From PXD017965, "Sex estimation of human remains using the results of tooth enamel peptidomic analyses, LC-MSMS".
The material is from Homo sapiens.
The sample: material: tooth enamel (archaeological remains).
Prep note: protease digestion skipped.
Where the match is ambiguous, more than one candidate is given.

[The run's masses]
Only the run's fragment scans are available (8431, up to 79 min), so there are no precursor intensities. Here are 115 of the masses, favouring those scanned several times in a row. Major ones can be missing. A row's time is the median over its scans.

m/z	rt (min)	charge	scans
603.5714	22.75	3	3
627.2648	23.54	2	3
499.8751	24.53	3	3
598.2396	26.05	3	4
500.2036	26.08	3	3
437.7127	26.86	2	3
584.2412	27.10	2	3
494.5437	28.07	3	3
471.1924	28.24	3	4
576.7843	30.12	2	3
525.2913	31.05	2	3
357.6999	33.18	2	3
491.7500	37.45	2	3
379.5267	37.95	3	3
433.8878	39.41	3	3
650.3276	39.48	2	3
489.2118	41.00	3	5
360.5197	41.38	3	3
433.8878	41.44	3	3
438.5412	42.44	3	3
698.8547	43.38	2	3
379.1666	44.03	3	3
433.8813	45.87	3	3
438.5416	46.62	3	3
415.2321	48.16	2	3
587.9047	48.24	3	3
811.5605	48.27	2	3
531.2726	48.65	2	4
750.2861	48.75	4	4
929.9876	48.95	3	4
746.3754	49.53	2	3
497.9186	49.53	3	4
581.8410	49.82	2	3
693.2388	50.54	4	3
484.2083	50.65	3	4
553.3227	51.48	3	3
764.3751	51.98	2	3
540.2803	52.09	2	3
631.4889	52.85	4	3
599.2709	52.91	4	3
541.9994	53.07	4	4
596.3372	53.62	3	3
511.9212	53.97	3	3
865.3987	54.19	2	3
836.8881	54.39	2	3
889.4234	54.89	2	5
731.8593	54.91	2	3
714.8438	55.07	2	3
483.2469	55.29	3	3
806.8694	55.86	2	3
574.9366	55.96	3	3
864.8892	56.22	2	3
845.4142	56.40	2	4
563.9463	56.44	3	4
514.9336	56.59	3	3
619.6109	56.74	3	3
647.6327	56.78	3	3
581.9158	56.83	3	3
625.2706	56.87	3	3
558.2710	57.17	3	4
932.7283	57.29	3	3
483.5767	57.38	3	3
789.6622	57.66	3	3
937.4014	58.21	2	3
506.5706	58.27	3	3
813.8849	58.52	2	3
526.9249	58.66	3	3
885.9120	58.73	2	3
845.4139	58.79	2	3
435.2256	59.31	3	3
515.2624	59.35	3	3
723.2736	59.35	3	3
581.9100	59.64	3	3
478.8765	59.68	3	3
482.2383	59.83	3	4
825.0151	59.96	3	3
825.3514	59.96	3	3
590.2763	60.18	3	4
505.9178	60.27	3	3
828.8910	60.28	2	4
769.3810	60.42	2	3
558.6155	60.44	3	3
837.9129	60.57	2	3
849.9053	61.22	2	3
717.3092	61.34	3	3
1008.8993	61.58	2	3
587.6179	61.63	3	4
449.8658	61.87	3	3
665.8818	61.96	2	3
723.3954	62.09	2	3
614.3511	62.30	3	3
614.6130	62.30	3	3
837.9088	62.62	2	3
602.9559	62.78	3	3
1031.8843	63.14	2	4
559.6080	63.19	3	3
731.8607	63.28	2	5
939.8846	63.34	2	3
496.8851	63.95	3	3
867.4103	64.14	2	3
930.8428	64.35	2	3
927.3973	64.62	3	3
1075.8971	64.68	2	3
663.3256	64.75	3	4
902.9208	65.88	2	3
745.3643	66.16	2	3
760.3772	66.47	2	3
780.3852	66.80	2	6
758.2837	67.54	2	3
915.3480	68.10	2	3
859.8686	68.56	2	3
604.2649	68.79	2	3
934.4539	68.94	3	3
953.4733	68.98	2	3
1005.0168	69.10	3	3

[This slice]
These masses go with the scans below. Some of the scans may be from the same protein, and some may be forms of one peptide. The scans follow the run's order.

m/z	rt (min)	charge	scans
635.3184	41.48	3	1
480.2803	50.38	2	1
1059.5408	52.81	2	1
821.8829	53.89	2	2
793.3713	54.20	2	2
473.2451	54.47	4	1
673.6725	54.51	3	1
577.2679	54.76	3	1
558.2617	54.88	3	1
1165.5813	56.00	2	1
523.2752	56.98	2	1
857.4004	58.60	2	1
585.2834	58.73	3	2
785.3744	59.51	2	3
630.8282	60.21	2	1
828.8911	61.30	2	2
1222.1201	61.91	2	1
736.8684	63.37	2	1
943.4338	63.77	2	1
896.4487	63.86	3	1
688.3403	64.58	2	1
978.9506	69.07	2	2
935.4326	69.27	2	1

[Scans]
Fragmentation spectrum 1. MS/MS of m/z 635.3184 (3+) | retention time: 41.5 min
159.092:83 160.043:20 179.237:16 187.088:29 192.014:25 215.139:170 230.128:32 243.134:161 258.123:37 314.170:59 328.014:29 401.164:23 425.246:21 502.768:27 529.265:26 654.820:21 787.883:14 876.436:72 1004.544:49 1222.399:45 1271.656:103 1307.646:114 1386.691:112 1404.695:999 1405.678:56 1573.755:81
Candidate: LEAWPSTDKTKREEVD
Probability correct: 90%
Source protein: Amelogenin, X isoform (AMELX, Q99217)
Assigned peaks:
159.092 83 immonium W
160.043 20 ?
179.237 16 ?
187.088 29 ?
192.014 25 ?
215.139 170 a2
230.128 32 int. AW-CO
243.134 161 b2
258.123 37 int. AW
314.170 59 b3
328.014 29 ?
401.164 23 int. PSTD
425.246 21 ?
502.768 27 y8++
529.265 26 int. PSTDK
654.820 21 ?
787.883 14 ?
876.436 72 y7
1004.544 49 y8
1222.399 45 ?
1271.656 103 ?
1307.646 114 y11
1386.691 112 y12-H2O
1404.695 999 y12
1405.678 56 ?
1573.755 81 y13-NH3

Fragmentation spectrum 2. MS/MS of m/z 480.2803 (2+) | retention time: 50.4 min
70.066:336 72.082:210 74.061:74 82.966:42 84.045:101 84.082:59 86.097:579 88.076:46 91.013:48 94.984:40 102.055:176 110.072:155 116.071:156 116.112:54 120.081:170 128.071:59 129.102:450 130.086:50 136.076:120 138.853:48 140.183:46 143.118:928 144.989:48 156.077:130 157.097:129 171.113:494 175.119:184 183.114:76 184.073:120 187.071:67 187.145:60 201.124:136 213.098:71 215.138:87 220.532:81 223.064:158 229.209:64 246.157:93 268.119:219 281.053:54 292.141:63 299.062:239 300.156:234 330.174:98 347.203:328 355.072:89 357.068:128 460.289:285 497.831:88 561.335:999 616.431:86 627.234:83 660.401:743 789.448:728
Candidate: GLEVTITAR
Probability correct: 99%
Source protein: Complement C3 (C3, P01024)
Assigned peaks:
70.066 336 ?
72.082 210 immonium V
74.061 74 immonium T
82.966 42 ?
84.045 101 immonium E-H2O
84.082 59 ?
86.097 579 immonium L/I
88.076 46 ?
91.013 48 ?
94.984 40 ?
102.055 176 immonium E
110.072 155 ?
116.071 156 ?
116.112 54 ?
120.081 170 ?
128.071 59 ?
129.102 450 ?
130.086 50 ?
136.076 120 ?
138.853 48 ?
140.183 46 ?
143.118 928 a2
144.989 48 ?
156.077 130 ?
157.097 129 ?
171.113 494 b2
175.119 184 y1
183.114 76 int. VT-H2O
184.073 120 ?
187.071 67 ?
187.145 60 int. TI-CO
201.124 136 int. VT
213.098 71 ?
215.138 87 int. TI
220.532 81 ?
223.064 158 ?
229.209 64 ?
246.157 93 y2
268.119 219 ?
281.053 54 ?
292.141 63 ?
299.062 239 ?
300.156 234 b3
330.174 98 y3-NH3
347.203 328 y3
355.072 89 ?
357.068 128 ?
460.289 285 y4
497.831 88 ?
561.335 999 y5
616.431 86 ?
627.234 83 ?
660.401 743 y6
789.448 728 y7

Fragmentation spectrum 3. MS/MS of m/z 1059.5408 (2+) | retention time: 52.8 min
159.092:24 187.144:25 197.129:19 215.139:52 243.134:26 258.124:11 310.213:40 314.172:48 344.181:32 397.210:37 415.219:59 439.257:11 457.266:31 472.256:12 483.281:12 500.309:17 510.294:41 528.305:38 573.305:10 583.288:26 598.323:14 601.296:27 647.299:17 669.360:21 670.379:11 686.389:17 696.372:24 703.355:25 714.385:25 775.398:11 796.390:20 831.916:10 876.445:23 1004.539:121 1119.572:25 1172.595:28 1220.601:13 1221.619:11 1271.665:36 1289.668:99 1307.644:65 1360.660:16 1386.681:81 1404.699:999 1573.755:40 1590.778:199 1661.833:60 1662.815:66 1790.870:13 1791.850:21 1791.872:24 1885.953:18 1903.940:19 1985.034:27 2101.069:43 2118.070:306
Relative to scan 1, the neutral mass is about 214.13 Da heavier. Recurring here: that scan's y7, y8, y11 and y12. Shifted by that mass: that scan's b2 to 457.266 (b4 here), b3 to 528.305 (b5 here).
Candidate: LTLEAWPSTDKTKREEVD
Probability correct: 99%
Source protein: Amelogenin, X isoform (AMELX, Q99217)
Assigned peaks:
159.092 24 immonium W
187.144 25 a2
197.129 19 b2-H2O
215.139 52 b2
243.134 26 int. LE
258.124 11 int. AW
310.213 40 b3-H2O
314.172 48 int. LEA
344.181 32 int. TLE
397.210 37 ?
415.219 59 int. TLEA
439.257 11 b4-H2O
457.266 31 b4
472.256 12 ?
483.281 12 ?
500.309 17 a5
510.294 41 b5-H2O
528.305 38 b5
573.305 10 ?
583.288 26 ?
598.323 14 ?
601.296 27 ?
647.299 17 y5
669.360 21 ?
670.379 11 ?
686.389 17 a6
696.372 24 b6-H2O
703.355 25 ?
714.385 25 b6
775.398 11 y6
796.390 20 ?
831.916 10 ?
876.445 23 y7
1004.539 121 y8
1119.572 25 y9
1172.595 28 ?
1220.601 13 y10
1221.619 11 ?
1271.665 36 ?
1289.668 99 ?
1307.644 65 y11
1360.660 16 ?
1386.681 81 y12-H2O
1404.699 999 y12
1573.755 40 y13-NH3
1590.778 199 y13
1661.833 60 y14
1662.815 66 ?
1790.870 13 y15
1791.850 21 ?
1791.872 24 y15 isotope
1885.953 18 b16
1903.940 19 y16
1985.034 27 b17
2101.069 43 ?
2118.070 306 precursor

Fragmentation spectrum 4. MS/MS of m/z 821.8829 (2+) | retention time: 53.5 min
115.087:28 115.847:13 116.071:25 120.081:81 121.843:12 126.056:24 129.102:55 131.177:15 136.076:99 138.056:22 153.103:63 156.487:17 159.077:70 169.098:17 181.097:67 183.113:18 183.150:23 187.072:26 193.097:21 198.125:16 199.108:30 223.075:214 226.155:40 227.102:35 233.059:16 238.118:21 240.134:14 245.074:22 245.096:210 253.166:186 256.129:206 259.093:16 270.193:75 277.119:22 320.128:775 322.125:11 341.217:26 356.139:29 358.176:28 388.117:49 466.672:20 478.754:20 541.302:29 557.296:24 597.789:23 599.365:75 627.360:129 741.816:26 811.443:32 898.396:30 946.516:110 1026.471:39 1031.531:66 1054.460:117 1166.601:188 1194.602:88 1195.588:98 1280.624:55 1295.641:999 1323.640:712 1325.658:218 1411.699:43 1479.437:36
Candidate: IRPPYPSYGYEPM[Oxidation]G
Probability correct: 99%
Source protein: Amelogenin, X isoform (AMELX, Q99217)
Assigned peaks:
115.087 28 ?
115.847 13 ?
116.071 25 ?
120.081 81 ?
121.843 12 ?
126.056 24 ?
129.102 55 ?
131.177 15 ?
136.076 99 immonium Y
138.056 22 ?
153.103 63 ?
156.487 17 ?
159.077 70 y2-CH4SO
169.098 17 ?
181.097 67 ?
183.113 18 ?
183.150 23 ?
187.072 26 ?
193.097 21 ?
198.125 16 ?
199.108 30 int. EP-CO
223.075 214 y2
226.155 40 ?
227.102 35 int. EP
233.059 16 ?
238.118 21 ?
240.134 14 ?
245.074 22 ?
245.096 210 int. PM[Oxidation]
253.166 186 b2-NH3
256.129 206 y3-CH4SO
259.093 16 ?
270.193 75 b2
277.119 22 ?
320.128 775 y3
322.125 11 ?
341.217 26 ?
356.139 29 ?
358.176 28 int. PPY
388.117 49 ?
466.672 20 ?
478.754 20 b8-H2O++
541.302 29 ?
557.296 24 ?
597.789 23 ?
599.365 75 a5
627.360 129 b5
741.816 26 ?
811.443 32 b7
898.396 30 ?
946.516 110 ?
1026.471 39 ?
1031.531 66 b9
1054.460 117 ?
1166.601 188 a10
1194.602 88 b10
1195.588 98 ?
1280.624 55 ?
1295.641 999 a11
1323.640 712 b11
1325.658 218 ?
1411.699 43 ?
1479.437 36 ?

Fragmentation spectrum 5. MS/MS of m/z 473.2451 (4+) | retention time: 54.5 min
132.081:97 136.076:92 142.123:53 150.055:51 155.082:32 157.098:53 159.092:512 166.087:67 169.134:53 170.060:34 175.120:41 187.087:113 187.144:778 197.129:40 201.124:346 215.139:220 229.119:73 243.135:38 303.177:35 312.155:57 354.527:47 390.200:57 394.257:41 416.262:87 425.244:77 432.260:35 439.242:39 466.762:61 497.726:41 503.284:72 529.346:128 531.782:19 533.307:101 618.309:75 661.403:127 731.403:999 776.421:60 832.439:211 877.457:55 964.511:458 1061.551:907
Candidate: DLTLEAWPSTDKTKRE
Probability correct: 99%
Source protein: Amelogenin, X isoform (AMELX, Q99217)
Assigned peaks:
132.081 97 ?
136.076 92 ?
142.123 53 ?
150.055 51 ?
155.082 32 ?
157.098 53 ?
159.092 512 immonium W
166.087 67 ?
169.134 53 ?
170.060 34 ?
175.120 41 ?
187.087 113 ?
187.144 778 int. LT-CO
197.129 40 int. LT-H2O
201.124 346 a2
215.139 220 int. LT
229.119 73 b2
243.135 38 int. LE
303.177 35 ?
312.155 57 b3-H2O
354.527 47 y9+++
390.200 57 ?
394.257 41 ?
416.262 87 ?
425.244 77 b4-H2O
432.260 35 y3
439.242 39 y7++
466.762 61 ?
497.726 41 ?
503.284 72 ?
529.346 128 ?
531.782 19 ?
533.307 101 y4
618.309 75 ?
661.403 127 y5
731.403 999 ?
776.421 60 y6
832.439 211 ?
877.457 55 ?
964.511 458 y8
1061.551 907 y9

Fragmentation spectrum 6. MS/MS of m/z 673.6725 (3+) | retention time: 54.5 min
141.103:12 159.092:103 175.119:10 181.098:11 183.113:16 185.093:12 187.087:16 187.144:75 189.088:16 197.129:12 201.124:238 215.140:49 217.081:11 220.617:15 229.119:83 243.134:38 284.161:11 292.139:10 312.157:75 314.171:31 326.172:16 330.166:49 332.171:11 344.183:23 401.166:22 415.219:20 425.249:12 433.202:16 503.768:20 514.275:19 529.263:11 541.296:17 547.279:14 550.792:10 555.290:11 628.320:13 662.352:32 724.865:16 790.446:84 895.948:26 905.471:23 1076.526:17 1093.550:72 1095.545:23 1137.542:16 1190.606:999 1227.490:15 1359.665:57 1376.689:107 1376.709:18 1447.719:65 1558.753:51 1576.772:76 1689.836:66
Compared with scan 5, the neutral mass is about 129.04 Da heavier. The peaks in common include scan 5's b2. Shifted by that mass, divided by the ion's charge: scan 5's y4 to 662.352 (y5 here), y5 to 790.446 (y6 here), y6 to 905.471 (y7 here), y7++ to 503.768 (y8++ here), y8 to 1093.550 (y9 here).
Candidate: DLTLEAWPSTDKTKREE
Probability correct: 99%
Source protein: Amelogenin, X isoform (AMELX, Q99217)
Assigned peaks:
141.103 12 ?
159.092 103 immonium W
175.119 10 ?
181.098 11 ?
183.113 16 ?
185.093 12 int. PS
187.087 16 ?
187.144 75 int. LT-CO
189.088 16 int. ST
197.129 12 int. LT-H2O
201.124 238 a2
215.140 49 int. LT
217.081 11 int. TD
220.617 15 ?
229.119 83 b2
243.134 38 int. LE
284.161 11 ?
292.139 10 ?
312.157 75 b3-H2O
314.171 31 int. LEA
326.172 16 int. TLE-H2O
330.166 49 b3
332.171 11 ?
344.183 23 int. TLE
401.166 22 int. PSTD
415.219 20 int. TLEA
425.249 12 ?
433.202 16 y3
503.768 20 y8++
514.275 19 ?
529.263 11 int. PSTDK
541.296 17 ?
547.279 14 y9++
550.792 10 ?
555.290 11 ?
628.320 13 ?
662.352 32 y5
724.865 16 ?
790.446 84 y6
895.948 26 y15++
905.471 23 y7
1076.526 17 y9-NH3
1093.550 72 y9
1095.545 23 ?
1137.542 16 ?
1190.606 999 y10
1227.490 15 ?
1359.665 57 y11-NH3
1376.689 107 y11
1376.709 18 ?
1447.719 65 y12
1558.753 51 y13-H2O
1576.772 76 y13
1689.836 66 y14

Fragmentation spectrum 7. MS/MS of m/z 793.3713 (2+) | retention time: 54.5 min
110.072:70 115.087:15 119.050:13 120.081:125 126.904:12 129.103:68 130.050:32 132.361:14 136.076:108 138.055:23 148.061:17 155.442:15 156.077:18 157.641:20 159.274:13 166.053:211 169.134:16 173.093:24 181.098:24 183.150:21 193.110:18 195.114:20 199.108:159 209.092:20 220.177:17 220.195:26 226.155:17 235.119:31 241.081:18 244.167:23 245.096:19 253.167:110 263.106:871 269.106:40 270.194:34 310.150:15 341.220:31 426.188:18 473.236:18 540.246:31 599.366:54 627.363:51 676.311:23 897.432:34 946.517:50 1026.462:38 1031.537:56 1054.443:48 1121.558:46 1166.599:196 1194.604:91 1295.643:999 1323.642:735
Against scan 4, this peptide measures about 57.02 Da lighter. The peaks in common include that scan's b2, b5, b9, b10 and b11. Shifted by that mass: scan 4's y2 to 166.053 (y1 here), y3 to 263.106 (y2 here).
Candidate: IRPPYPSYGYEPM[Oxidation]
Probability correct: 99%
Source protein: Amelogenin, X isoform (AMELX, Q99217)
Assigned peaks:
110.072 70 ?
115.087 15 ?
119.050 13 ?
120.081 125 ?
126.904 12 ?
129.103 68 ?
130.050 32 ?
132.361 14 ?
136.076 108 immonium Y
138.055 23 ?
148.061 17 ?
155.442 15 ?
156.077 18 ?
157.641 20 ?
159.274 13 ?
166.053 211 y1
169.134 16 ?
173.093 24 ?
181.098 24 ?
183.150 21 ?
193.110 18 ?
195.114 20 int. PP
199.108 159 y2-CH4SO
209.092 20 ?
220.177 17 ?
220.195 26 ?
226.155 17 ?
235.119 31 ?
241.081 18 ?
244.167 23 ?
245.096 19 y2-H2O
253.167 110 b2-NH3
263.106 871 y2
269.106 40 ?
270.194 34 b2
310.150 15 ?
341.220 31 ?
426.188 18 ?
473.236 18 ?
540.246 31 ?
599.366 54 a5
627.363 51 b5
676.311 23 ?
897.432 34 ?
946.517 50 ?
1026.462 38 ?
1031.537 56 b9
1054.443 48 ?
1121.558 46 ?
1166.599 196 a10
1194.604 91 b10
1295.643 999 a11
1323.642 735 b11

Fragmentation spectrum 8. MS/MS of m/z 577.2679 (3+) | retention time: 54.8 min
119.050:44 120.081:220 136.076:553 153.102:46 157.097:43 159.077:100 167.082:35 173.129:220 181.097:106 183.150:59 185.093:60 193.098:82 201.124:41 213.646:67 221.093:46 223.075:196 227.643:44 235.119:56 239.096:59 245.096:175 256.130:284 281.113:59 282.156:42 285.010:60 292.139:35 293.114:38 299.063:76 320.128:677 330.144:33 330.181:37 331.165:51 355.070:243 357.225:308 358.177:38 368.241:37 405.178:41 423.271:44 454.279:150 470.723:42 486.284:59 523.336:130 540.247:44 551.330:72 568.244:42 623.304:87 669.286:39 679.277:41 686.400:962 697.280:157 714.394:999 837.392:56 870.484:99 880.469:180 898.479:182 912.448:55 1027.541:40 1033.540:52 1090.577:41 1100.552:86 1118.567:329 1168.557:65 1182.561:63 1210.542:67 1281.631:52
Relative to scan 4, the neutral mass is about 87.03 Da heavier. The peaks in common include scan 4's y2 and y3. Shifted by that mass: scan 4's b2 to 357.225 (b3 here), b5 to 714.394 (b6 here), b7 to 898.479 (b8 here), b9 to 1118.567 (b10 here), b10 to 1281.631 (b11 here).
Candidate: SIRPPYPSYGYEPM[Oxidation]G
Probability correct: 99%
Source protein: Amelogenin, X isoform (AMELX, Q99217)
Assigned peaks:
119.050 44 ?
120.081 220 ?
136.076 553 immonium Y
153.102 46 ?
157.097 43 int. PS-CO
159.077 100 y2-CH4SO
167.082 35 int. PS-H2O
173.129 220 a2
181.097 106 ?
183.150 59 ?
185.093 60 int. PS
193.098 82 int. YG-CO
201.124 41 b2
213.646 67 ?
221.093 46 int. YG
223.075 196 y2
227.643 44 b4++
235.119 56 ?
239.096 59 ?
245.096 175 int. PM[Oxidation]
256.130 284 y3-CH4SO
281.113 59 ?
282.156 42 ?
285.010 60 ?
292.139 35 ?
293.114 38 int. YE
299.063 76 ?
320.128 677 y3
330.144 33 ?
330.181 37 ?
331.165 51 ?
355.070 243 ?
357.225 308 b3
358.177 38 int. PPY
368.241 37 ?
405.178 41 int. PSYG
423.271 44 ?
454.279 150 b4
470.723 42 ?
486.284 59 ?
523.336 130 a5
540.247 44 ?
551.330 72 b5
568.244 42 int. PSYGY
623.304 87 ?
669.286 39 ?
679.277 41 ?
686.400 962 a6
697.280 157 int. PSYGYE
714.394 999 b6
837.392 56 ?
870.484 99 a8
880.469 180 b8-H2O
898.479 182 b8
912.448 55 ?
1027.541 40 ?
1033.540 52 ?
1090.577 41 a10
1100.552 86 b10-H2O
1118.567 329 b10
1168.557 65 ?
1182.561 63 ?
1210.542 67 ?
1281.631 52 b11

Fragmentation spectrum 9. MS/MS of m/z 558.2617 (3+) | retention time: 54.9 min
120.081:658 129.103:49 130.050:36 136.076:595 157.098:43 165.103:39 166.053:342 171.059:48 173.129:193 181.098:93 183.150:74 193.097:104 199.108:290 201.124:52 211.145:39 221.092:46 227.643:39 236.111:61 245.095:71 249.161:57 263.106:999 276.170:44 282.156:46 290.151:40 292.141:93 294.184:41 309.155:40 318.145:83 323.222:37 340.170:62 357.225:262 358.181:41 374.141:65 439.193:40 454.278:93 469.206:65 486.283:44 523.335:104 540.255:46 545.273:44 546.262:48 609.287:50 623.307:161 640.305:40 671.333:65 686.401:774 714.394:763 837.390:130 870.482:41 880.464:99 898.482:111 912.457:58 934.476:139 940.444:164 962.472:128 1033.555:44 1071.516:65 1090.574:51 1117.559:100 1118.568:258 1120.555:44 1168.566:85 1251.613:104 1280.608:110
Relative to scan 8, this peptide measures about 57.02 Da lighter. The peaks in common include that scan's b2, b3, b4, b4++, b6, b8 and b10. Shifted by that mass: that scan's y2 to 166.053 (y1 here), y3 to 263.106 (y2 here).
Candidate: SIRPPYPSYGYEPM[Oxidation]
Probability correct: 99%
Source protein: Amelogenin, X isoform (AMELX, Q99217)
Assigned peaks:
120.081 658 ?
129.103 49 ?
130.050 36 ?
136.076 595 immonium Y
157.098 43 ?
165.103 39 ?
166.053 342 y1
171.059 48 ?
173.129 193 a2
181.098 93 ?
183.150 74 ?
193.097 104 int. YG-CO
199.108 290 y2-CH4SO
201.124 52 b2
211.145 39 ?
221.092 46 int. YG
227.643 39 b4++
236.111 61 ?
245.095 71 y2-H2O
249.161 57 ?
263.106 999 y2
276.170 44 b5++
282.156 46 ?
290.151 40 ?
292.141 93 ?
294.184 41 ?
309.155 40 ?
318.145 83 ?
323.222 37 ?
340.170 62 ?
357.225 262 b3
358.181 41 ?
374.141 65 y3-H2O
439.193 40 ?
454.278 93 b4
469.206 65 ?
486.283 44 ?
523.335 104 ?
540.255 46 ?
545.273 44 ?
546.262 48 ?
609.287 50 ?
623.307 161 ?
640.305 40 ?
671.333 65 ?
686.401 774 a6
714.394 763 b6
837.390 130 ?
870.482 41 a8
880.464 99 b8-H2O
898.482 111 b8
912.457 58 ?
934.476 139 ?
940.444 164 ?
962.472 128 ?
1033.555 44 ?
1071.516 65 ?
1090.574 51 a10
1117.559 100 ?
1118.568 258 b10
1120.555 44 ?
1168.566 85 ?
1251.613 104 ?
1280.608 110 ?

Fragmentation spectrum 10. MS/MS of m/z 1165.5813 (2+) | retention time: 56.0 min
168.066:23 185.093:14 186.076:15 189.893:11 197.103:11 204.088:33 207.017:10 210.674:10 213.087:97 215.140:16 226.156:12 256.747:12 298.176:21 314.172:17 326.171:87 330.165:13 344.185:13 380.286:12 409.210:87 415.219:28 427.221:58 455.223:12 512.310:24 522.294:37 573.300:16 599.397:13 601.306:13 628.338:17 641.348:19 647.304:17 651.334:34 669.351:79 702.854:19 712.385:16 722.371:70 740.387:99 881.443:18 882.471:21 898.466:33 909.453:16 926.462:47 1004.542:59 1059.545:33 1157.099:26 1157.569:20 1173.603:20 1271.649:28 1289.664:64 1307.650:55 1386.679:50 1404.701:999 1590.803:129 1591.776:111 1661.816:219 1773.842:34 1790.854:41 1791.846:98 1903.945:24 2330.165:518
Relative to scan 3, this peptide measures about 212.08 Da heavier. Recurring here: scan 3's y5, y8, y11, y12, y13, y14, y15 and y16. Moved by the same mass: scan 3's b2 to 427.221 (b4 here), b4 to 669.351 (b6 here), b5 to 740.387 (b7 here), b6 to 926.462 (b8 here).
Candidate: PDLTLEAWPSTDKTKREEVD
Probability correct: 99%
Source protein: Amelogenin, X isoform (AMELX, Q99217)
Assigned peaks:
168.066 23 ?
185.093 14 a2
186.076 15 ?
189.893 11 ?
197.103 11 ?
204.088 33 ?
207.017 10 ?
210.674 10 ?
213.087 97 b2
215.140 16 int. LT
226.156 12 ?
256.747 12 ?
298.176 21 a3
314.172 17 int. LEA
326.171 87 b3
330.165 13 int. DLT
344.185 13 int. TLE
380.286 12 ?
409.210 87 b4-H2O
415.219 28 int. TLEA
427.221 58 b4
455.223 12 ?
512.310 24 ?
522.294 37 b5-H2O
573.300 16 ?
599.397 13 ?
601.306 13 ?
628.338 17 ?
641.348 19 ?
647.304 17 y5
651.334 34 b6-H2O
669.351 79 b6
702.854 19 y12++
712.385 16 ?
722.371 70 b7-H2O
740.387 99 b7
881.443 18 ?
882.471 21 ?
898.466 33 a8
909.453 16 ?
926.462 47 b8
1004.542 59 y8
1059.545 33 y18++
1157.099 26 ?
1157.569 20 ?
1173.603 20 ?
1271.649 28 ?
1289.664 64 ?
1307.650 55 y11
1386.679 50 y12-H2O
1404.701 999 y12
1590.803 129 y13
1591.776 111 ?
1661.816 219 y14
1773.842 34 y15-NH3
1790.854 41 y15
1791.846 98 ?
1903.945 24 y16
2330.165 518 precursor

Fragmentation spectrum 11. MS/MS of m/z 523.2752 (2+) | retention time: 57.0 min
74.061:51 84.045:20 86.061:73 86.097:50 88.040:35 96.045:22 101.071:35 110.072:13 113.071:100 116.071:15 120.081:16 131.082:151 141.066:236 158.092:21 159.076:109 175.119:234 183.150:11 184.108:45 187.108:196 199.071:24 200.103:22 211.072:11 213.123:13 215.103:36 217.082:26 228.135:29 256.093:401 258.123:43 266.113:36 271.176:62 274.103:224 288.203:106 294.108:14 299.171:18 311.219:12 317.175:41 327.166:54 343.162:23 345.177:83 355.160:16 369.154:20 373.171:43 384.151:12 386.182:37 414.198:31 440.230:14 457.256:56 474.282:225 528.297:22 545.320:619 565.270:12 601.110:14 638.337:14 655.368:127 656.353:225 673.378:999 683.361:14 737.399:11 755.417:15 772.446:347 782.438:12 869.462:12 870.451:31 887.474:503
Candidate: GTDVQAWIR
Probability correct: 99%
Source protein: Lysozyme C (LYZ, P00698, Gallus gallus), a common contaminant
Assigned peaks:
74.061 51 immonium T
84.045 20 immonium Q-NH3
86.061 73 ?
86.097 50 immonium L/I
88.040 35 immonium D
96.045 22 ?
101.071 35 immonium Q
110.072 13 ?
113.071 100 ?
116.071 15 ?
120.081 16 ?
131.082 151 a2
141.066 236 b2-H2O
158.092 21 y1-NH3
159.076 109 b2
175.119 234 y1
183.150 11 ?
184.108 45 ?
187.108 196 int. DV-CO
199.071 24 int. TD-H2O
200.103 22 int. QA
211.072 11 ?
213.123 13 ?
215.103 36 int. DV
217.082 26 int. TD
228.135 29 int. VQ
256.093 401 b3-H2O
258.123 43 int. AW
266.113 36 ?
271.176 62 y2-NH3
274.103 224 b3
288.203 106 y2
294.108 14 ?
299.171 18 int. VQA
311.219 12 ?
317.175 41 ?
327.166 54 ?
343.162 23 int. DVQ
345.177 83 a4
355.160 16 b4-H2O
369.154 20 ?
373.171 43 b4
384.151 12 ?
386.182 37 int. QAW
414.198 31 int. DVQA
440.230 14 ?
457.256 56 y3-NH3
474.282 225 y3
528.297 22 y4-NH3
545.320 619 y4
565.270 12 ?
601.110 14 ?
638.337 14 ?
655.368 127 ?
656.353 225 y5-NH3
673.378 999 y5
683.361 14 ?
737.399 11 ?
755.417 15 y6-NH3
772.446 347 y6
782.438 12 ?
869.462 12 y7-H2O
870.451 31 y7-NH3
887.474 503 y7

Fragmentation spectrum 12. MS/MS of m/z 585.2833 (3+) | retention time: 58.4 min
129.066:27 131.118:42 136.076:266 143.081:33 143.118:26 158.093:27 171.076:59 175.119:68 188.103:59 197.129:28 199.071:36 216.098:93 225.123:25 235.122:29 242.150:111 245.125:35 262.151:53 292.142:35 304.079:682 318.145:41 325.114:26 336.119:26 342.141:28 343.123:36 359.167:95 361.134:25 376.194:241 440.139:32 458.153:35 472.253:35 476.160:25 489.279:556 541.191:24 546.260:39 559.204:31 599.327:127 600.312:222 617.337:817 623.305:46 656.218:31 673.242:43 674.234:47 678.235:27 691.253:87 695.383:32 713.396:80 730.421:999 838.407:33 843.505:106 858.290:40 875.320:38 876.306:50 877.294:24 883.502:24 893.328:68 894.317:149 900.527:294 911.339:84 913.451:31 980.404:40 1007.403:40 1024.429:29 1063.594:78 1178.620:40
Candidate: NTDGSTDYGILQINSR
Probability correct: 99%
Source protein: Lysozyme C (LYZ, P00698, Gallus gallus), a common contaminant
Assigned peaks:
129.066 27 ?
131.118 42 ?
136.076 266 immonium Y
143.081 33 ?
143.118 26 ?
158.093 27 y1-NH3
171.076 59 ?
175.119 68 y1
188.103 59 a2
197.129 28 ?
199.071 36 b2-NH3
216.098 93 b2
225.123 25 ?
235.122 29 ?
242.150 111 int. LQ
245.125 35 y2-NH3
262.151 53 y2
292.142 35 ?
304.079 682 ?
318.145 41 ?
325.114 26 ?
336.119 26 int. DYG
342.141 28 ?
343.123 36 ?
359.167 95 y3-NH3
361.134 25 int. TDGS
376.194 241 y3
440.139 32 ?
458.153 35 b5-NH3
472.253 35 y4-NH3
476.160 25 ?
489.279 556 y4
541.191 24 ?
546.260 39 ?
559.204 31 b6-NH3
599.327 127 y5-H2O
600.312 222 y5-NH3
617.337 817 y5
623.305 46 ?
656.218 31 ?
673.242 43 b7-H2O
674.234 47 ?
678.235 27 ?
691.253 87 b7
695.383 32 ?
713.396 80 y6-NH3
730.421 999 y6
838.407 33 ?
843.505 106 y7
858.290 40 ?
875.320 38 ?
876.306 50 ?
877.294 24 ?
883.502 24 y8-NH3
893.328 68 b9-H2O
894.317 149 b9-NH3
900.527 294 y8
911.339 84 b9
913.451 31 ?
980.404 40 ?
1007.403 40 b10-NH3
1024.429 29 b10
1063.594 78 y9
1178.620 40 y10

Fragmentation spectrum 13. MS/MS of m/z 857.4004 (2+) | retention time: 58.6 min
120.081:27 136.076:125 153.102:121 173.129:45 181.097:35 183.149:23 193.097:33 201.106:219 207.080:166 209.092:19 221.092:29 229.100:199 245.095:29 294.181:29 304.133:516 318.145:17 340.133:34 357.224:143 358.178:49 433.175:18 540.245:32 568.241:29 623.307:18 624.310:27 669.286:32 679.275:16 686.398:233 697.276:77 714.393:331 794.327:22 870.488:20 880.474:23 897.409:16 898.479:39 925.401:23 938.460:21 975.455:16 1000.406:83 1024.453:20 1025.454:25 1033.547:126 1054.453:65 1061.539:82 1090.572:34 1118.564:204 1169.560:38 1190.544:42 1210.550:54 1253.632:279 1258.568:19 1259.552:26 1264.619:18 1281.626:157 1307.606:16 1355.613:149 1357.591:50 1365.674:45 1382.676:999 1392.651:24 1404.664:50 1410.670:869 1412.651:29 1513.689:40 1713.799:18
Relative to scan 8, this peptide measures about 16.00 Da lighter. The peaks in common include that scan's b3, b6, b8, b10 and b11. Shifted by that mass: that scan's y2 to 207.080, y3 to 304.133.
Candidate: SIRPPYPSYGYEPMG
Probability correct: 99%
Source protein: Amelogenin, X isoform (AMELX, Q99217)
Assigned peaks:
120.081 27 ?
136.076 125 immonium Y
153.102 121 ?
173.129 45 a2
181.097 35 ?
183.149 23 ?
193.097 33 int. YG-CO
201.106 219 int. PM-CO
207.080 166 y2
209.092 19 ?
221.092 29 int. YG
229.100 199 int. PM
245.095 29 ?
294.181 29 ?
304.133 516 y3
318.145 17 ?
340.133 34 ?
357.224 143 b3
358.178 49 int. PPY
433.175 18 y4
540.245 32 ?
568.241 29 int. PSYGY
623.307 18 ?
624.310 27 ?
669.286 32 ?
679.275 16 ?
686.398 233 a6
697.276 77 ?
714.393 331 b6
794.327 22 ?
870.488 20 a8
880.474 23 b8-H2O
897.409 16 ?
898.479 39 b8
925.401 23 ?
938.460 21 ?
975.455 16 ?
1000.406 83 y9
1024.453 20 ?
1025.454 25 ?
1033.547 126 a9
1054.453 65 ?
1061.539 82 b9
1090.572 34 a10
1118.564 204 b10
1169.560 38 ?
1190.544 42 ?
1210.550 54 ?
1253.632 279 a11
1258.568 19 ?
1259.552 26 ?
1264.619 18 ?
1281.626 157 b11
1307.606 16 ?
1355.613 149 ?
1357.591 50 ?
1365.674 45 ?
1382.676 999 a12
1392.651 24 b12-H2O
1404.664 50 ?
1410.670 869 b12
1412.651 29 ?
1513.689 40 y13
1713.799 18 precursor

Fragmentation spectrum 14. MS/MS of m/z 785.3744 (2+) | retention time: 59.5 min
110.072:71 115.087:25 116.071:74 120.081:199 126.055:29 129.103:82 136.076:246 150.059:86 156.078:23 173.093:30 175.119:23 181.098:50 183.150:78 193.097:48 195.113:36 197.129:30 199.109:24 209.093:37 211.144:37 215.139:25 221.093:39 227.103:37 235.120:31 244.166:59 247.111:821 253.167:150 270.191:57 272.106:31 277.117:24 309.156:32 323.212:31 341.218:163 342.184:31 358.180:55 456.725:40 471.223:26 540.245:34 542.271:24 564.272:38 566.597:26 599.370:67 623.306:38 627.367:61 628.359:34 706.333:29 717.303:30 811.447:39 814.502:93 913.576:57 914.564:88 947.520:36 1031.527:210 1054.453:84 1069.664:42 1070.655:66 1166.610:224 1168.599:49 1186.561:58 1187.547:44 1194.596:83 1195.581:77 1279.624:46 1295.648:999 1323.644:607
Relative to scan 7, this peptide measures about 15.99 Da lighter. Shared peaks include scan 7's b2, b5, b9, b10 and b11. Moved by the same mass: scan 7's y1 to 150.059, y2 to 247.111.
Candidate: IRPPYPSYGYEPM
Probability correct: 99%
Source protein: Amelogenin, X isoform (AMELX, Q99217)
Assigned peaks:
110.072 71 ?
115.087 25 ?
116.071 74 ?
120.081 199 ?
126.055 29 ?
129.103 82 ?
136.076 246 immonium Y
150.059 86 y1
156.078 23 ?
173.093 30 ?
175.119 23 ?
181.098 50 ?
183.150 78 ?
193.097 48 ?
195.113 36 ?
197.129 30 ?
199.109 24 ?
209.093 37 ?
211.144 37 ?
215.139 25 ?
221.093 39 ?
227.103 37 ?
235.120 31 ?
244.166 59 ?
247.111 821 y2
253.167 150 b2-NH3
270.191 57 b2
272.106 31 ?
277.117 24 ?
309.156 32 ?
323.212 31 ?
341.218 163 ?
342.184 31 ?
358.180 55 int. PPY
456.725 40 ?
471.223 26 ?
540.245 34 ?
542.271 24 ?
564.272 38 ?
566.597 26 ?
599.370 67 a5
623.306 38 ?
627.367 61 b5
628.359 34 ?
706.333 29 ?
717.303 30 ?
811.447 39 b7
814.502 93 ?
913.576 57 ?
914.564 88 ?
947.520 36 ?
1031.527 210 b9
1054.453 84 ?
1069.664 42 ?
1070.655 66 ?
1166.610 224 ?
1168.599 49 ?
1186.561 58 ?
1187.547 44 ?
1194.596 83 b10
1195.581 77 ?
1279.624 46 ?
1295.648 999 a11
1323.644 607 b11

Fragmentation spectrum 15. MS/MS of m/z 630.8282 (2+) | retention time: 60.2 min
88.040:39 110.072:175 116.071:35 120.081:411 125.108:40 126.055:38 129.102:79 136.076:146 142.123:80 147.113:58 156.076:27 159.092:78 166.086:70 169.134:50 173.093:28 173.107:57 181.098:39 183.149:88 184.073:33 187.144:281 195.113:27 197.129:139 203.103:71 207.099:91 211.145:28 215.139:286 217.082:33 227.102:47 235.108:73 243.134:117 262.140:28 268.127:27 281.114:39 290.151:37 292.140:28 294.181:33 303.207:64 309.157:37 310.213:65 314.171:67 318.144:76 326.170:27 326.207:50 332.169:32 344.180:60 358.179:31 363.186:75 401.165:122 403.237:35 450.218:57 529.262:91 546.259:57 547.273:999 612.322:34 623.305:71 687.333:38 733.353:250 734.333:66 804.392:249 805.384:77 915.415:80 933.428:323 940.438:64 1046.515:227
Against scan 3, the neutral mass is about 857.43 Da lighter. Recurring here: scan 3's b2. Moved by the same mass: scan 3's y8 to 147.113 (y1 here), y9 to 262.140 (y2 here), y11 to 450.218 (y4 here), y12 to 547.273 (y5 here), y13 to 733.353 (y6 here).
Candidate: LTLEAWPSTDK
Probability correct: 99%
Source protein: Amelogenin, X isoform (AMELX, Q99217)
Assigned peaks:
88.040 39 immonium D
110.072 175 ?
116.071 35 ?
120.081 411 ?
125.108 40 ?
126.055 38 ?
129.102 79 y1-H2O
136.076 146 ?
142.123 80 ?
147.113 58 y1
156.076 27 ?
159.092 78 immonium W
166.086 70 ?
169.134 50 ?
173.093 28 ?
173.107 57 ?
181.098 39 ?
183.149 88 ?
184.073 33 ?
187.144 281 a2
195.113 27 ?
197.129 139 b2-H2O
203.103 71 ?
207.099 91 ?
211.145 28 ?
215.139 286 b2
217.082 33 int. TD
227.102 47 ?
235.108 73 ?
243.134 117 int. LE
262.140 28 y2
268.127 27 ?
281.114 39 ?
290.151 37 ?
292.140 28 ?
294.181 33 ?
303.207 64 ?
309.157 37 ?
310.213 65 b3-H2O
314.171 67 int. LEA
318.144 76 ?
326.170 27 int. TLE-H2O
326.207 50 ?
332.169 32 ?
344.180 60 int. TLE
358.179 31 y6-H2O++
363.186 75 y3
401.165 122 int. PSTD
403.237 35 ?
450.218 57 y4
529.262 91 y5-H2O
546.259 57 ?
547.273 999 y5
612.322 34 ?
623.305 71 ?
687.333 38 ?
733.353 250 y6
734.333 66 ?
804.392 249 y7
805.384 77 ?
915.415 80 y8-H2O
933.428 323 y8
940.438 64 ?
1046.515 227 y9

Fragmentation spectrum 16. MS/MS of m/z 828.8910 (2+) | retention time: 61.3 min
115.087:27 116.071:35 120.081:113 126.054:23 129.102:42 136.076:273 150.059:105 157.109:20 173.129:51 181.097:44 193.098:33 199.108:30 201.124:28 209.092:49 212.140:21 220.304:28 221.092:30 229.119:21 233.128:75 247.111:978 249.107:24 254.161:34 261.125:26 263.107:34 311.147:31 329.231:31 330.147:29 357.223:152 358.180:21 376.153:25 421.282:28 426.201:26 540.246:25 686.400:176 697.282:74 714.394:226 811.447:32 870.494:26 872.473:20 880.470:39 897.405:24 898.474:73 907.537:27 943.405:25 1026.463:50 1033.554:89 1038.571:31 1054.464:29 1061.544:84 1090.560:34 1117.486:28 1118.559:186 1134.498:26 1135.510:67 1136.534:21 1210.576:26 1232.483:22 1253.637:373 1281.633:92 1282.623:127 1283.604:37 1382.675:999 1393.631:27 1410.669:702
Against scan 9, the neutral mass is about 16.00 Da lighter. Shared peaks include scan 9's b2, b3, b6, b8 and b10. Moved by the same mass: scan 9's y1 to 150.059, y2 to 247.111.
Candidate: SIRPPYPSYGYEPM
Probability correct: 99%
Source protein: Amelogenin, X isoform (AMELX, Q99217)
Assigned peaks:
115.087 27 ?
116.071 35 ?
120.081 113 ?
126.054 23 ?
129.102 42 ?
136.076 273 immonium Y
150.059 105 y1
157.109 20 ?
173.129 51 a2
181.097 44 ?
193.098 33 int. YG-CO
199.108 30 ?
201.124 28 b2
209.092 49 ?
212.140 21 ?
220.304 28 ?
221.092 30 int. YG
229.119 21 ?
233.128 75 int. PY-CO
247.111 978 y2
249.107 24 ?
254.161 34 int. RP
261.125 26 int. PY
263.107 34 ?
311.147 31 ?
329.231 31 a3
330.147 29 ?
357.223 152 b3
358.180 21 ?
376.153 25 y3
421.282 28 ?
426.201 26 ?
540.246 25 ?
686.400 176 a6
697.282 74 int. PSYGYE
714.394 226 b6
811.447 32 b7
870.494 26 ?
872.473 20 ?
880.470 39 b8-H2O
897.405 24 ?
898.474 73 b8
907.537 27 ?
943.405 25 ?
1026.463 50 ?
1033.554 89 a9
1038.571 31 ?
1054.464 29 ?
1061.544 84 b9
1090.560 34 ?
1117.486 28 ?
1118.559 186 b10
1134.498 26 ?
1135.510 67 ?
1136.534 21 ?
1210.576 26 ?
1232.483 22 ?
1253.637 373 a11
1281.633 92 b11
1282.623 127 ?
1283.604 37 ?
1382.675 999 a12
1393.631 27 b12-NH3
1410.669 702 b12

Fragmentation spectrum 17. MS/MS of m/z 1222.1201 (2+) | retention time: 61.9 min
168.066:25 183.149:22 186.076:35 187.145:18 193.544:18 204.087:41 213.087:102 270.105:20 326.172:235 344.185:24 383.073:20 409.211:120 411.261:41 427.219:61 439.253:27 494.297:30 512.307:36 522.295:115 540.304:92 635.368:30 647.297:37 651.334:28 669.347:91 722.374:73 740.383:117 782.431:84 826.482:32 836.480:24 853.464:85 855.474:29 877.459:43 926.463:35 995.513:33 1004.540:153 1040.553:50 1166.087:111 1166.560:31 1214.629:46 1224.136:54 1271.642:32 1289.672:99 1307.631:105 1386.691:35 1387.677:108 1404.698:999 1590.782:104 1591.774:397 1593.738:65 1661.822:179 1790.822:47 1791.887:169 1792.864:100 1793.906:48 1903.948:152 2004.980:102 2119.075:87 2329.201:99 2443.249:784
Relative to scan 10, this peptide measures about 113.08 Da heavier. Shared peaks include scan 10's y5, y8, y11, y12, y13, y14, y15 and y16. Shifted by that mass: that scan's b2 to 326.172 (b3 here), b3 to 439.253 (b4 here), b4 to 540.304 (b5 here), b6 to 782.431 (b7 here), b7 to 853.464 (b8 here).
Candidate: LPDLTLEAWPSTDKTKREEVD
Probability correct: 99%
Source protein: Amelogenin, X isoform (AMELX, Q99217)
Assigned peaks:
168.066 25 ?
183.149 22 a2
186.076 35 ?
187.145 18 ?
193.544 18 ?
204.087 41 ?
213.087 102 int. PD
270.105 20 ?
326.172 235 b3
344.185 24 int. TLE
383.073 20 ?
409.211 120 ?
411.261 41 a4
427.219 61 int. PDLT
439.253 27 b4
494.297 30 ?
512.307 36 a5
522.295 115 b5-H2O
540.304 92 b5
635.368 30 b6-H2O
647.297 37 y5
651.334 28 ?
669.347 91 int. PDLTLE
722.374 73 ?
740.383 117 ?
782.431 84 b7
826.482 32 ?
836.480 24 ?
853.464 85 b8
855.474 29 ?
877.459 43 ?
926.463 35 ?
995.513 33 ?
1004.540 153 y8
1040.553 50 ?
1166.087 111 ?
1166.560 31 ?
1214.629 46 ?
1224.136 54 ?
1271.642 32 ?
1289.672 99 ?
1307.631 105 y11
1386.691 35 y12-H2O
1387.677 108 y12-NH3
1404.698 999 y12
1590.782 104 y13
1591.774 397 ?
1593.738 65 ?
1661.822 179 y14
1790.822 47 y15
1791.887 169 ?
1792.864 100 ?
1793.906 48 ?
1903.948 152 y16
2004.980 102 y17
2119.075 87 ?
2329.201 99 ?
2443.249 784 precursor

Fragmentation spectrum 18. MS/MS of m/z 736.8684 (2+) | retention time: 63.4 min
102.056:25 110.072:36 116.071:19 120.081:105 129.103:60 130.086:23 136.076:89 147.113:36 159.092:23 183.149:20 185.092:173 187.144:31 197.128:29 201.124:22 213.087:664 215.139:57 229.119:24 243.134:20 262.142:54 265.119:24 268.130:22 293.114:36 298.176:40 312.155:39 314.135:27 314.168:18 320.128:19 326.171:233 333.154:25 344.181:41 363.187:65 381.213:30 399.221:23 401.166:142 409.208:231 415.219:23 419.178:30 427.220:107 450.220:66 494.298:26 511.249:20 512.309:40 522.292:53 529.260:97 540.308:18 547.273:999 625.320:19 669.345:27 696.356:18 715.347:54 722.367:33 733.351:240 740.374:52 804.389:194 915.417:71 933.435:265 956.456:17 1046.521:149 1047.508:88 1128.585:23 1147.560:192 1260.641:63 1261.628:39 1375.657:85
Compared with scan 15, the neutral mass is about 212.08 Da heavier. Shared peaks include that scan's y2, y3, y4, y5, y6, y7, y8 and y9. Moved by the same mass: scan 15's b2 to 427.220 (b4 here).
Candidate: PDLTLEAWPSTDK
Probability correct: 99%
Source protein: Amelogenin, X isoform (AMELX, Q99217)
Assigned peaks:
102.056 25 immonium E
110.072 36 ?
116.071 19 ?
120.081 105 ?
129.103 60 y1-H2O
130.086 23 y1-NH3
136.076 89 ?
147.113 36 y1
159.092 23 immonium W
183.149 20 ?
185.092 173 a2
187.144 31 int. LT-CO
197.128 29 int. LT-H2O
201.124 22 int. DL-CO
213.087 664 b2
215.139 57 int. LT
229.119 24 int. DL
243.134 20 int. LE
262.142 54 y2
265.119 24 ?
268.130 22 ?
293.114 36 ?
298.176 40 a3
312.155 39 ?
314.135 27 ?
314.168 18 int. LEA
320.128 19 ?
326.171 233 b3
333.154 25 ?
344.181 41 int. TLE
363.187 65 y3
381.213 30 ?
399.221 23 a4
401.166 142 int. PSTD
409.208 231 b4-H2O
415.219 23 int. TLEA
419.178 30 ?
427.220 107 b4
450.220 66 y4
494.298 26 ?
511.249 20 ?
512.309 40 a5
522.292 53 b5-H2O
529.260 97 y5-H2O
540.308 18 b5
547.273 999 y5
625.320 19 ?
669.345 27 b6
696.356 18 ?
715.347 54 y6-H2O
722.367 33 b7-H2O
733.351 240 y6
740.374 52 b7
804.389 194 y7
915.417 71 y8-H2O
933.435 265 y8
956.456 17 ?
1046.521 149 y9
1047.508 88 ?
1128.585 23 ?
1147.560 192 y10
1260.641 63 y11
1261.628 39 ?
1375.657 85 y12

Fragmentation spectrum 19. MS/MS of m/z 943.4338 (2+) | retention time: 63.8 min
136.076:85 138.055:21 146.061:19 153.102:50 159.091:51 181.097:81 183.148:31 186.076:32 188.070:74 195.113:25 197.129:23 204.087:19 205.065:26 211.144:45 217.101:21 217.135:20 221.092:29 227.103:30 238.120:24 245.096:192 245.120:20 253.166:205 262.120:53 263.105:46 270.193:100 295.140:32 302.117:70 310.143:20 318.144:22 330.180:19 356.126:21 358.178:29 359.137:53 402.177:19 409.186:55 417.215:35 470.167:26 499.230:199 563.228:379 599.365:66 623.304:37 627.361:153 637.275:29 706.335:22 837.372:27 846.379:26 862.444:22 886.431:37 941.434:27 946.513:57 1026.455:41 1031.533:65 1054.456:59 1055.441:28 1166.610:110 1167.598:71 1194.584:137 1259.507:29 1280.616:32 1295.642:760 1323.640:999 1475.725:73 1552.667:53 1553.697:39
Relative to scan 4, the neutral mass is about 243.10 Da heavier. Recurring here: that scan's b2, b5, b9, b10 and b11. Shifted by that mass: scan 4's y3 to 563.228 (y5 here).
Candidate: IRPPYPSYGYEPM[Oxidation]GGW
Probability correct: 90%
Source protein: Amelogenin, X isoform (AMELX, Q99217)
Assigned peaks:
136.076 85 immonium Y
138.055 21 ?
146.061 19 ?
153.102 50 ?
159.091 51 immonium W
181.097 81 ?
183.148 31 ?
186.076 32 ?
188.070 74 ?
195.113 25 int. PP
197.129 23 ?
204.087 19 ?
205.065 26 int. M[Oxidation]G
211.144 45 ?
217.101 21 int. PM[Oxidation]-CO
217.135 20 ?
221.092 29 int. YG
227.103 30 int. EP
238.120 24 ?
245.096 192 int. PM[Oxidation]
245.120 20 ?
253.166 205 b2-NH3
262.120 53 y2
263.105 46 ?
270.193 100 b2
295.140 32 ?
302.117 70 int. PM[Oxidation]G
310.143 20 ?
318.144 22 ?
330.180 19 ?
356.126 21 ?
358.178 29 int. PPY
359.137 53 int. PM[Oxidation]GG
402.177 19 y4-CH4SO
409.186 55 ?
417.215 35 ?
470.167 26 ?
499.230 199 y5-CH4SO
563.228 379 y5
599.365 66 a5
623.304 37 ?
627.361 153 b5
637.275 29 ?
706.335 22 ?
837.372 27 ?
846.379 26 ?
862.444 22 ?
886.431 37 ?
941.434 27 ?
946.513 57 ?
1026.455 41 ?
1031.533 65 b9
1054.456 59 ?
1055.441 28 ?
1166.610 110 ?
1167.598 71 ?
1194.584 137 b10
1259.507 29 y11
1280.616 32 ?
1295.642 760 a11
1323.640 999 b11
1475.725 73 ?
1552.667 53 y14-CH4SO
1553.697 39 ?

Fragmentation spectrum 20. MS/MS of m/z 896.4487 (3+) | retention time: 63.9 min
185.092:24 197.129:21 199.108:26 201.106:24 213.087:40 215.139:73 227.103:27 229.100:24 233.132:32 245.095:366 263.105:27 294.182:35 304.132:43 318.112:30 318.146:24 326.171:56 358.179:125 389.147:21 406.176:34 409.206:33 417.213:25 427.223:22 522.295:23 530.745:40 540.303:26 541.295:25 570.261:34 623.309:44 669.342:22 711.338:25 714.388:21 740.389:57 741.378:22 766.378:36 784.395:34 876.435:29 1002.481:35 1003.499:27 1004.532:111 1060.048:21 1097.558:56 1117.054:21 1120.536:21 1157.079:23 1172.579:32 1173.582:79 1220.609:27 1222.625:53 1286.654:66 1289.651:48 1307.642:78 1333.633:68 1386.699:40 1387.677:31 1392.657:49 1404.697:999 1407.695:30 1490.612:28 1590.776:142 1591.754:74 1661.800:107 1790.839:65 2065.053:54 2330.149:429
Against scan 17, the neutral mass is about 244.10 Da heavier. Recurring here: scan 17's y8, y11, y12, y13, y14 and y15. Moved by the same mass: scan 17's b3 to 570.261 (b5 here), b5 to 784.395 (b7 here), b8 to 1097.558 (b10 here).
Candidate: PM[Oxidation]LPDLTLEAWPSTDKTKREEVD
Probability correct: 99%
Source protein: Amelogenin, X isoform (AMELX, Q99217)
Assigned peaks:
185.092 24 int. PS
197.129 21 int. LT-H2O
199.108 26 ?
201.106 24 ?
213.087 40 int. PD
215.139 73 int. LT
227.103 27 ?
229.100 24 ?
233.132 32 ?
245.095 366 b2
263.105 27 ?
294.182 35 b3-CH4SO
304.132 43 ?
318.112 30 ?
318.146 24 ?
326.171 56 int. LPD
358.179 125 b3
389.147 21 ?
406.176 34 ?
409.206 33 ?
417.213 25 ?
427.223 22 ?
522.295 23 ?
530.745 40 ?
540.303 26 int. PDLTL
541.295 25 ?
570.261 34 b5
623.309 44 ?
669.342 22 int. PDLTLE
711.338 25 ?
714.388 21 ?
740.389 57 ?
741.378 22 ?
766.378 36 b7-H2O
784.395 34 b7
876.435 29 y7
1002.481 35 ?
1003.499 27 ?
1004.532 111 y8
1060.048 21 ?
1097.558 56 b10
1117.054 21 y19++
1120.536 21 ?
1157.079 23 ?
1172.579 32 ?
1173.582 79 ?
1220.609 27 y10
1222.625 53 ?
1286.654 66 ?
1289.651 48 ?
1307.642 78 y11
1333.633 68 ?
1386.699 40 y12-H2O
1387.677 31 y12-NH3
1392.657 49 ?
1404.697 999 y12
1407.695 30 ?
1490.612 28 ?
1590.776 142 y13
1591.754 74 ?
1661.800 107 y14
1790.839 65 y15
2065.053 54 ?
2330.149 429 y20

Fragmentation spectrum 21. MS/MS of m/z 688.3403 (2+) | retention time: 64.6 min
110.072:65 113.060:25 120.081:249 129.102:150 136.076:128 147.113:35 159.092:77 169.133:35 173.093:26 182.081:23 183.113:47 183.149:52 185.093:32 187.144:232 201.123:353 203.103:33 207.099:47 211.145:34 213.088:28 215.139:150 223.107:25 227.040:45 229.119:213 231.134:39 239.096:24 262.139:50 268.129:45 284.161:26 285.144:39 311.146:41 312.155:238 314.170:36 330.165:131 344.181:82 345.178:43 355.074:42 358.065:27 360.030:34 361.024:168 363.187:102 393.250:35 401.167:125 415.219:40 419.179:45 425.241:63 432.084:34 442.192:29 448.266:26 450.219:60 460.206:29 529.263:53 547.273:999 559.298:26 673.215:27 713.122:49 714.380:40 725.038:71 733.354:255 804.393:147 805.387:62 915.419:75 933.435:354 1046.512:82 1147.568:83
Against scan 18, the neutral mass is about 97.06 Da lighter. The peaks in common include scan 18's y3, y4, y5, y6, y7, y8, y9 and y10. Shifted by that mass: scan 18's b3 to 229.119 (b2 here), b4 to 330.165 (b3 here).
Candidate: DLTLEAWPSTDK
Probability correct: 99%
Source protein: Amelogenin, X isoform (AMELX, Q99217)
Assigned peaks:
110.072 65 ?
113.060 25 ?
120.081 249 ?
129.102 150 y1-H2O
136.076 128 ?
147.113 35 y1
159.092 77 immonium W
169.133 35 ?
173.093 26 ?
182.081 23 ?
183.113 47 ?
183.149 52 ?
185.093 32 int. PS
187.144 232 int. LT-CO
201.123 353 a2
203.103 33 ?
207.099 47 ?
211.145 34 ?
213.088 28 ?
215.139 150 int. LT
223.107 25 ?
227.040 45 ?
229.119 213 b2
231.134 39 ?
239.096 24 ?
262.139 50 y2
268.129 45 ?
284.161 26 ?
285.144 39 ?
311.146 41 ?
312.155 238 b3-H2O
314.170 36 int. LEA
330.165 131 b3
344.181 82 int. TLE
345.178 43 y3-H2O
355.074 42 ?
358.065 27 ?
360.030 34 ?
361.024 168 ?
363.187 102 y3
393.250 35 ?
401.167 125 int. PSTD
415.219 40 int. TLEA
419.179 45 ?
425.241 63 b4-H2O
432.084 34 ?
442.192 29 ?
448.266 26 ?
450.219 60 y4
460.206 29 ?
529.263 53 y5-H2O
547.273 999 y5
559.298 26 ?
673.215 27 ?
713.122 49 ?
714.380 40 ?
725.038 71 ?
733.354 255 y6
804.393 147 y7
805.387 62 ?
915.419 75 y8-H2O
933.435 354 y8
1046.512 82 y9
1147.568 83 y10

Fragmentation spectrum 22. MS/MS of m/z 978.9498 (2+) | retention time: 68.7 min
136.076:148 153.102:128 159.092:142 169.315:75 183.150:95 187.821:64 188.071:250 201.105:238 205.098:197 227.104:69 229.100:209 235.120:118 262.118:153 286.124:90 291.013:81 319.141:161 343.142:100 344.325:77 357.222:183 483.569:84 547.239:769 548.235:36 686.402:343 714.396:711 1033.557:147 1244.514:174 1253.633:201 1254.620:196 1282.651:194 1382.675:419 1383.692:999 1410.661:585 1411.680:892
Compared with scan 13, the neutral mass is about 243.10 Da heavier. Recurring here: scan 13's b3, b6 and b12. Shifted by that mass: scan 13's y3 to 547.239 (y5 here).
Candidate: SIRPPYPSYGYEPMGGW
Probability correct: 90%
Source protein: Amelogenin, X isoform (AMELX, Q99217)
Assigned peaks:
136.076 148 immonium Y
153.102 128 ?
159.092 142 immonium W
169.315 75 ?
183.150 95 ?
187.821 64 ?
188.071 250 ?
201.105 238 ?
205.098 197 y1
227.104 69 ?
229.100 209 ?
235.120 118 ?
262.118 153 y2
286.124 90 int. PMG
291.013 81 ?
319.141 161 y3
343.142 100 int. PMGG
344.325 77 ?
357.222 183 b3
483.569 84 ?
547.239 769 y5
548.235 36 ?
686.402 343 a6
714.396 711 b6
1033.557 147 ?
1244.514 174 ?
1253.633 201 ?
1254.620 196 ?
1282.651 194 ?
1382.675 419 a12
1383.692 999 ?
1410.661 585 b12
1411.680 892 ?

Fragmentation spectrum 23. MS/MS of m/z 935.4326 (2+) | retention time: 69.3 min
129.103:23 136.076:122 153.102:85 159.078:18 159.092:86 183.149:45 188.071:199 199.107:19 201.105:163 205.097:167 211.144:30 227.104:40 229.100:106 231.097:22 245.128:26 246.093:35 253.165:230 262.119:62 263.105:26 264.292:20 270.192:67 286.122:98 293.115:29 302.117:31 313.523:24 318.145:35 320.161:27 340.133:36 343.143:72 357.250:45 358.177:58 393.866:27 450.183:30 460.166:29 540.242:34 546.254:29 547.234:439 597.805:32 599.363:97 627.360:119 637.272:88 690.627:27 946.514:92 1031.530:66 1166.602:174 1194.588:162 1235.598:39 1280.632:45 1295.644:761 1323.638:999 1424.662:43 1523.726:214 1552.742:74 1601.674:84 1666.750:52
Relative to scan 19, this peptide measures about 16.00 Da lighter. Shared peaks include that scan's b2, b5, b9, b10, b11 and y2. Shifted by that mass: that scan's y5 to 547.234.
Candidate: IRPPYPSYGYEPMGGW
Probability correct: 99%
Source protein: Amelogenin, X isoform (AMELX, Q99217)
Assigned peaks:
129.103 23 ?
136.076 122 immonium Y
153.102 85 ?
159.078 18 ?
159.092 86 immonium W
183.149 45 ?
188.071 199 ?
199.107 19 int. EP-CO
201.105 163 int. PM-CO
205.097 167 y1
211.144 30 ?
227.104 40 int. EP
229.100 106 int. PM
231.097 22 ?
245.128 26 ?
246.093 35 int. MGG
253.165 230 b2-NH3
262.119 62 y2
263.105 26 ?
264.292 20 ?
270.192 67 b2
286.122 98 int. PMG
293.115 29 int. YE
302.117 31 ?
313.523 24 ?
318.145 35 ?
320.161 27 ?
340.133 36 ?
343.143 72 int. PMGG
357.250 45 ?
358.177 58 int. PPY
393.866 27 ?
450.183 30 y4
460.166 29 ?
540.242 34 ?
546.254 29 ?
547.234 439 y5
597.805 32 b10++
599.363 97 a5
627.360 119 b5
637.272 88 ?
690.627 27 ?
946.514 92 ?
1031.530 66 b9
1166.602 174 a10
1194.588 162 b10
1235.598 39 ?
1280.632 45 ?
1295.644 761 a11
1323.638 999 b11
1424.662 43 ?
1523.726 214 ?
1552.742 74 ?
1601.674 84 ?
1666.750 52 ?

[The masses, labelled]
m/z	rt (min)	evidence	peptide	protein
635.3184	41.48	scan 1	LEAWPSTDKTKREEVD	AMELX
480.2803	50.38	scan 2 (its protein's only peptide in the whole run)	GLEVTITAR	C3 (rests on one peptide)
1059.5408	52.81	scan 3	LTLEAWPSTDKTKREEVD	AMELX
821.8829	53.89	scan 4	IRPPYPSYGYEPM[Oxidation]G	AMELX
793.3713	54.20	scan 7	IRPPYPSYGYEPM[Oxidation]	AMELX
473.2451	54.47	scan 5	DLTLEAWPSTDKTKRE	AMELX
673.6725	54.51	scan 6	DLTLEAWPSTDKTKREE	AMELX
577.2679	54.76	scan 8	SIRPPYPSYGYEPM[Oxidation]G	AMELX
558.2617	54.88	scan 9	SIRPPYPSYGYEPM[Oxidation]	AMELX
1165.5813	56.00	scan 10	PDLTLEAWPSTDKTKREEVD	AMELX
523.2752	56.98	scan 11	GTDVQAWIR	LYZ of Gallus gallus, a contaminant
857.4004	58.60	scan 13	SIRPPYPSYGYEPMG	AMELX
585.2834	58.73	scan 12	NTDGSTDYGILQINSR	LYZ of Gallus gallus, a contaminant
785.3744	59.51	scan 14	IRPPYPSYGYEPM	AMELX
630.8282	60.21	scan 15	LTLEAWPSTDK	AMELX
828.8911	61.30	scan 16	SIRPPYPSYGYEPM	AMELX
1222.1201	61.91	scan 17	LPDLTLEAWPSTDKTKREEVD	AMELX
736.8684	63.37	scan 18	PDLTLEAWPSTDK	AMELX
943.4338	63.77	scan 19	IRPPYPSYGYEPM[Oxidation]GGW	AMELX
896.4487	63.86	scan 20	PM[Oxidation]LPDLTLEAWPSTDKTKREEVD	AMELX
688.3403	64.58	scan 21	DLTLEAWPSTDK	AMELX
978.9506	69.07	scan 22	SIRPPYPSYGYEPMGGW	AMELX
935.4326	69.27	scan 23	IRPPYPSYGYEPMGGW	AMELX

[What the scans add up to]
- Scans 1, 3, 4, 5, 6, 7, 8, 9, 10, 13, 14, 15, 16, 17, 18, 19, 20, 21, 22 and 23: 16 peptides of Amelogenin, X isoform (AMELX, Q99217). These scans cover residues 44-60 and 169-191 of its 191 residues.
- Scans 11 and 12: 2 peptides of Lysozyme C (LYZ, P00698, Gallus gallus), a common contaminant. These scans cover residues 64-79 and 135-143 of its 147 residues.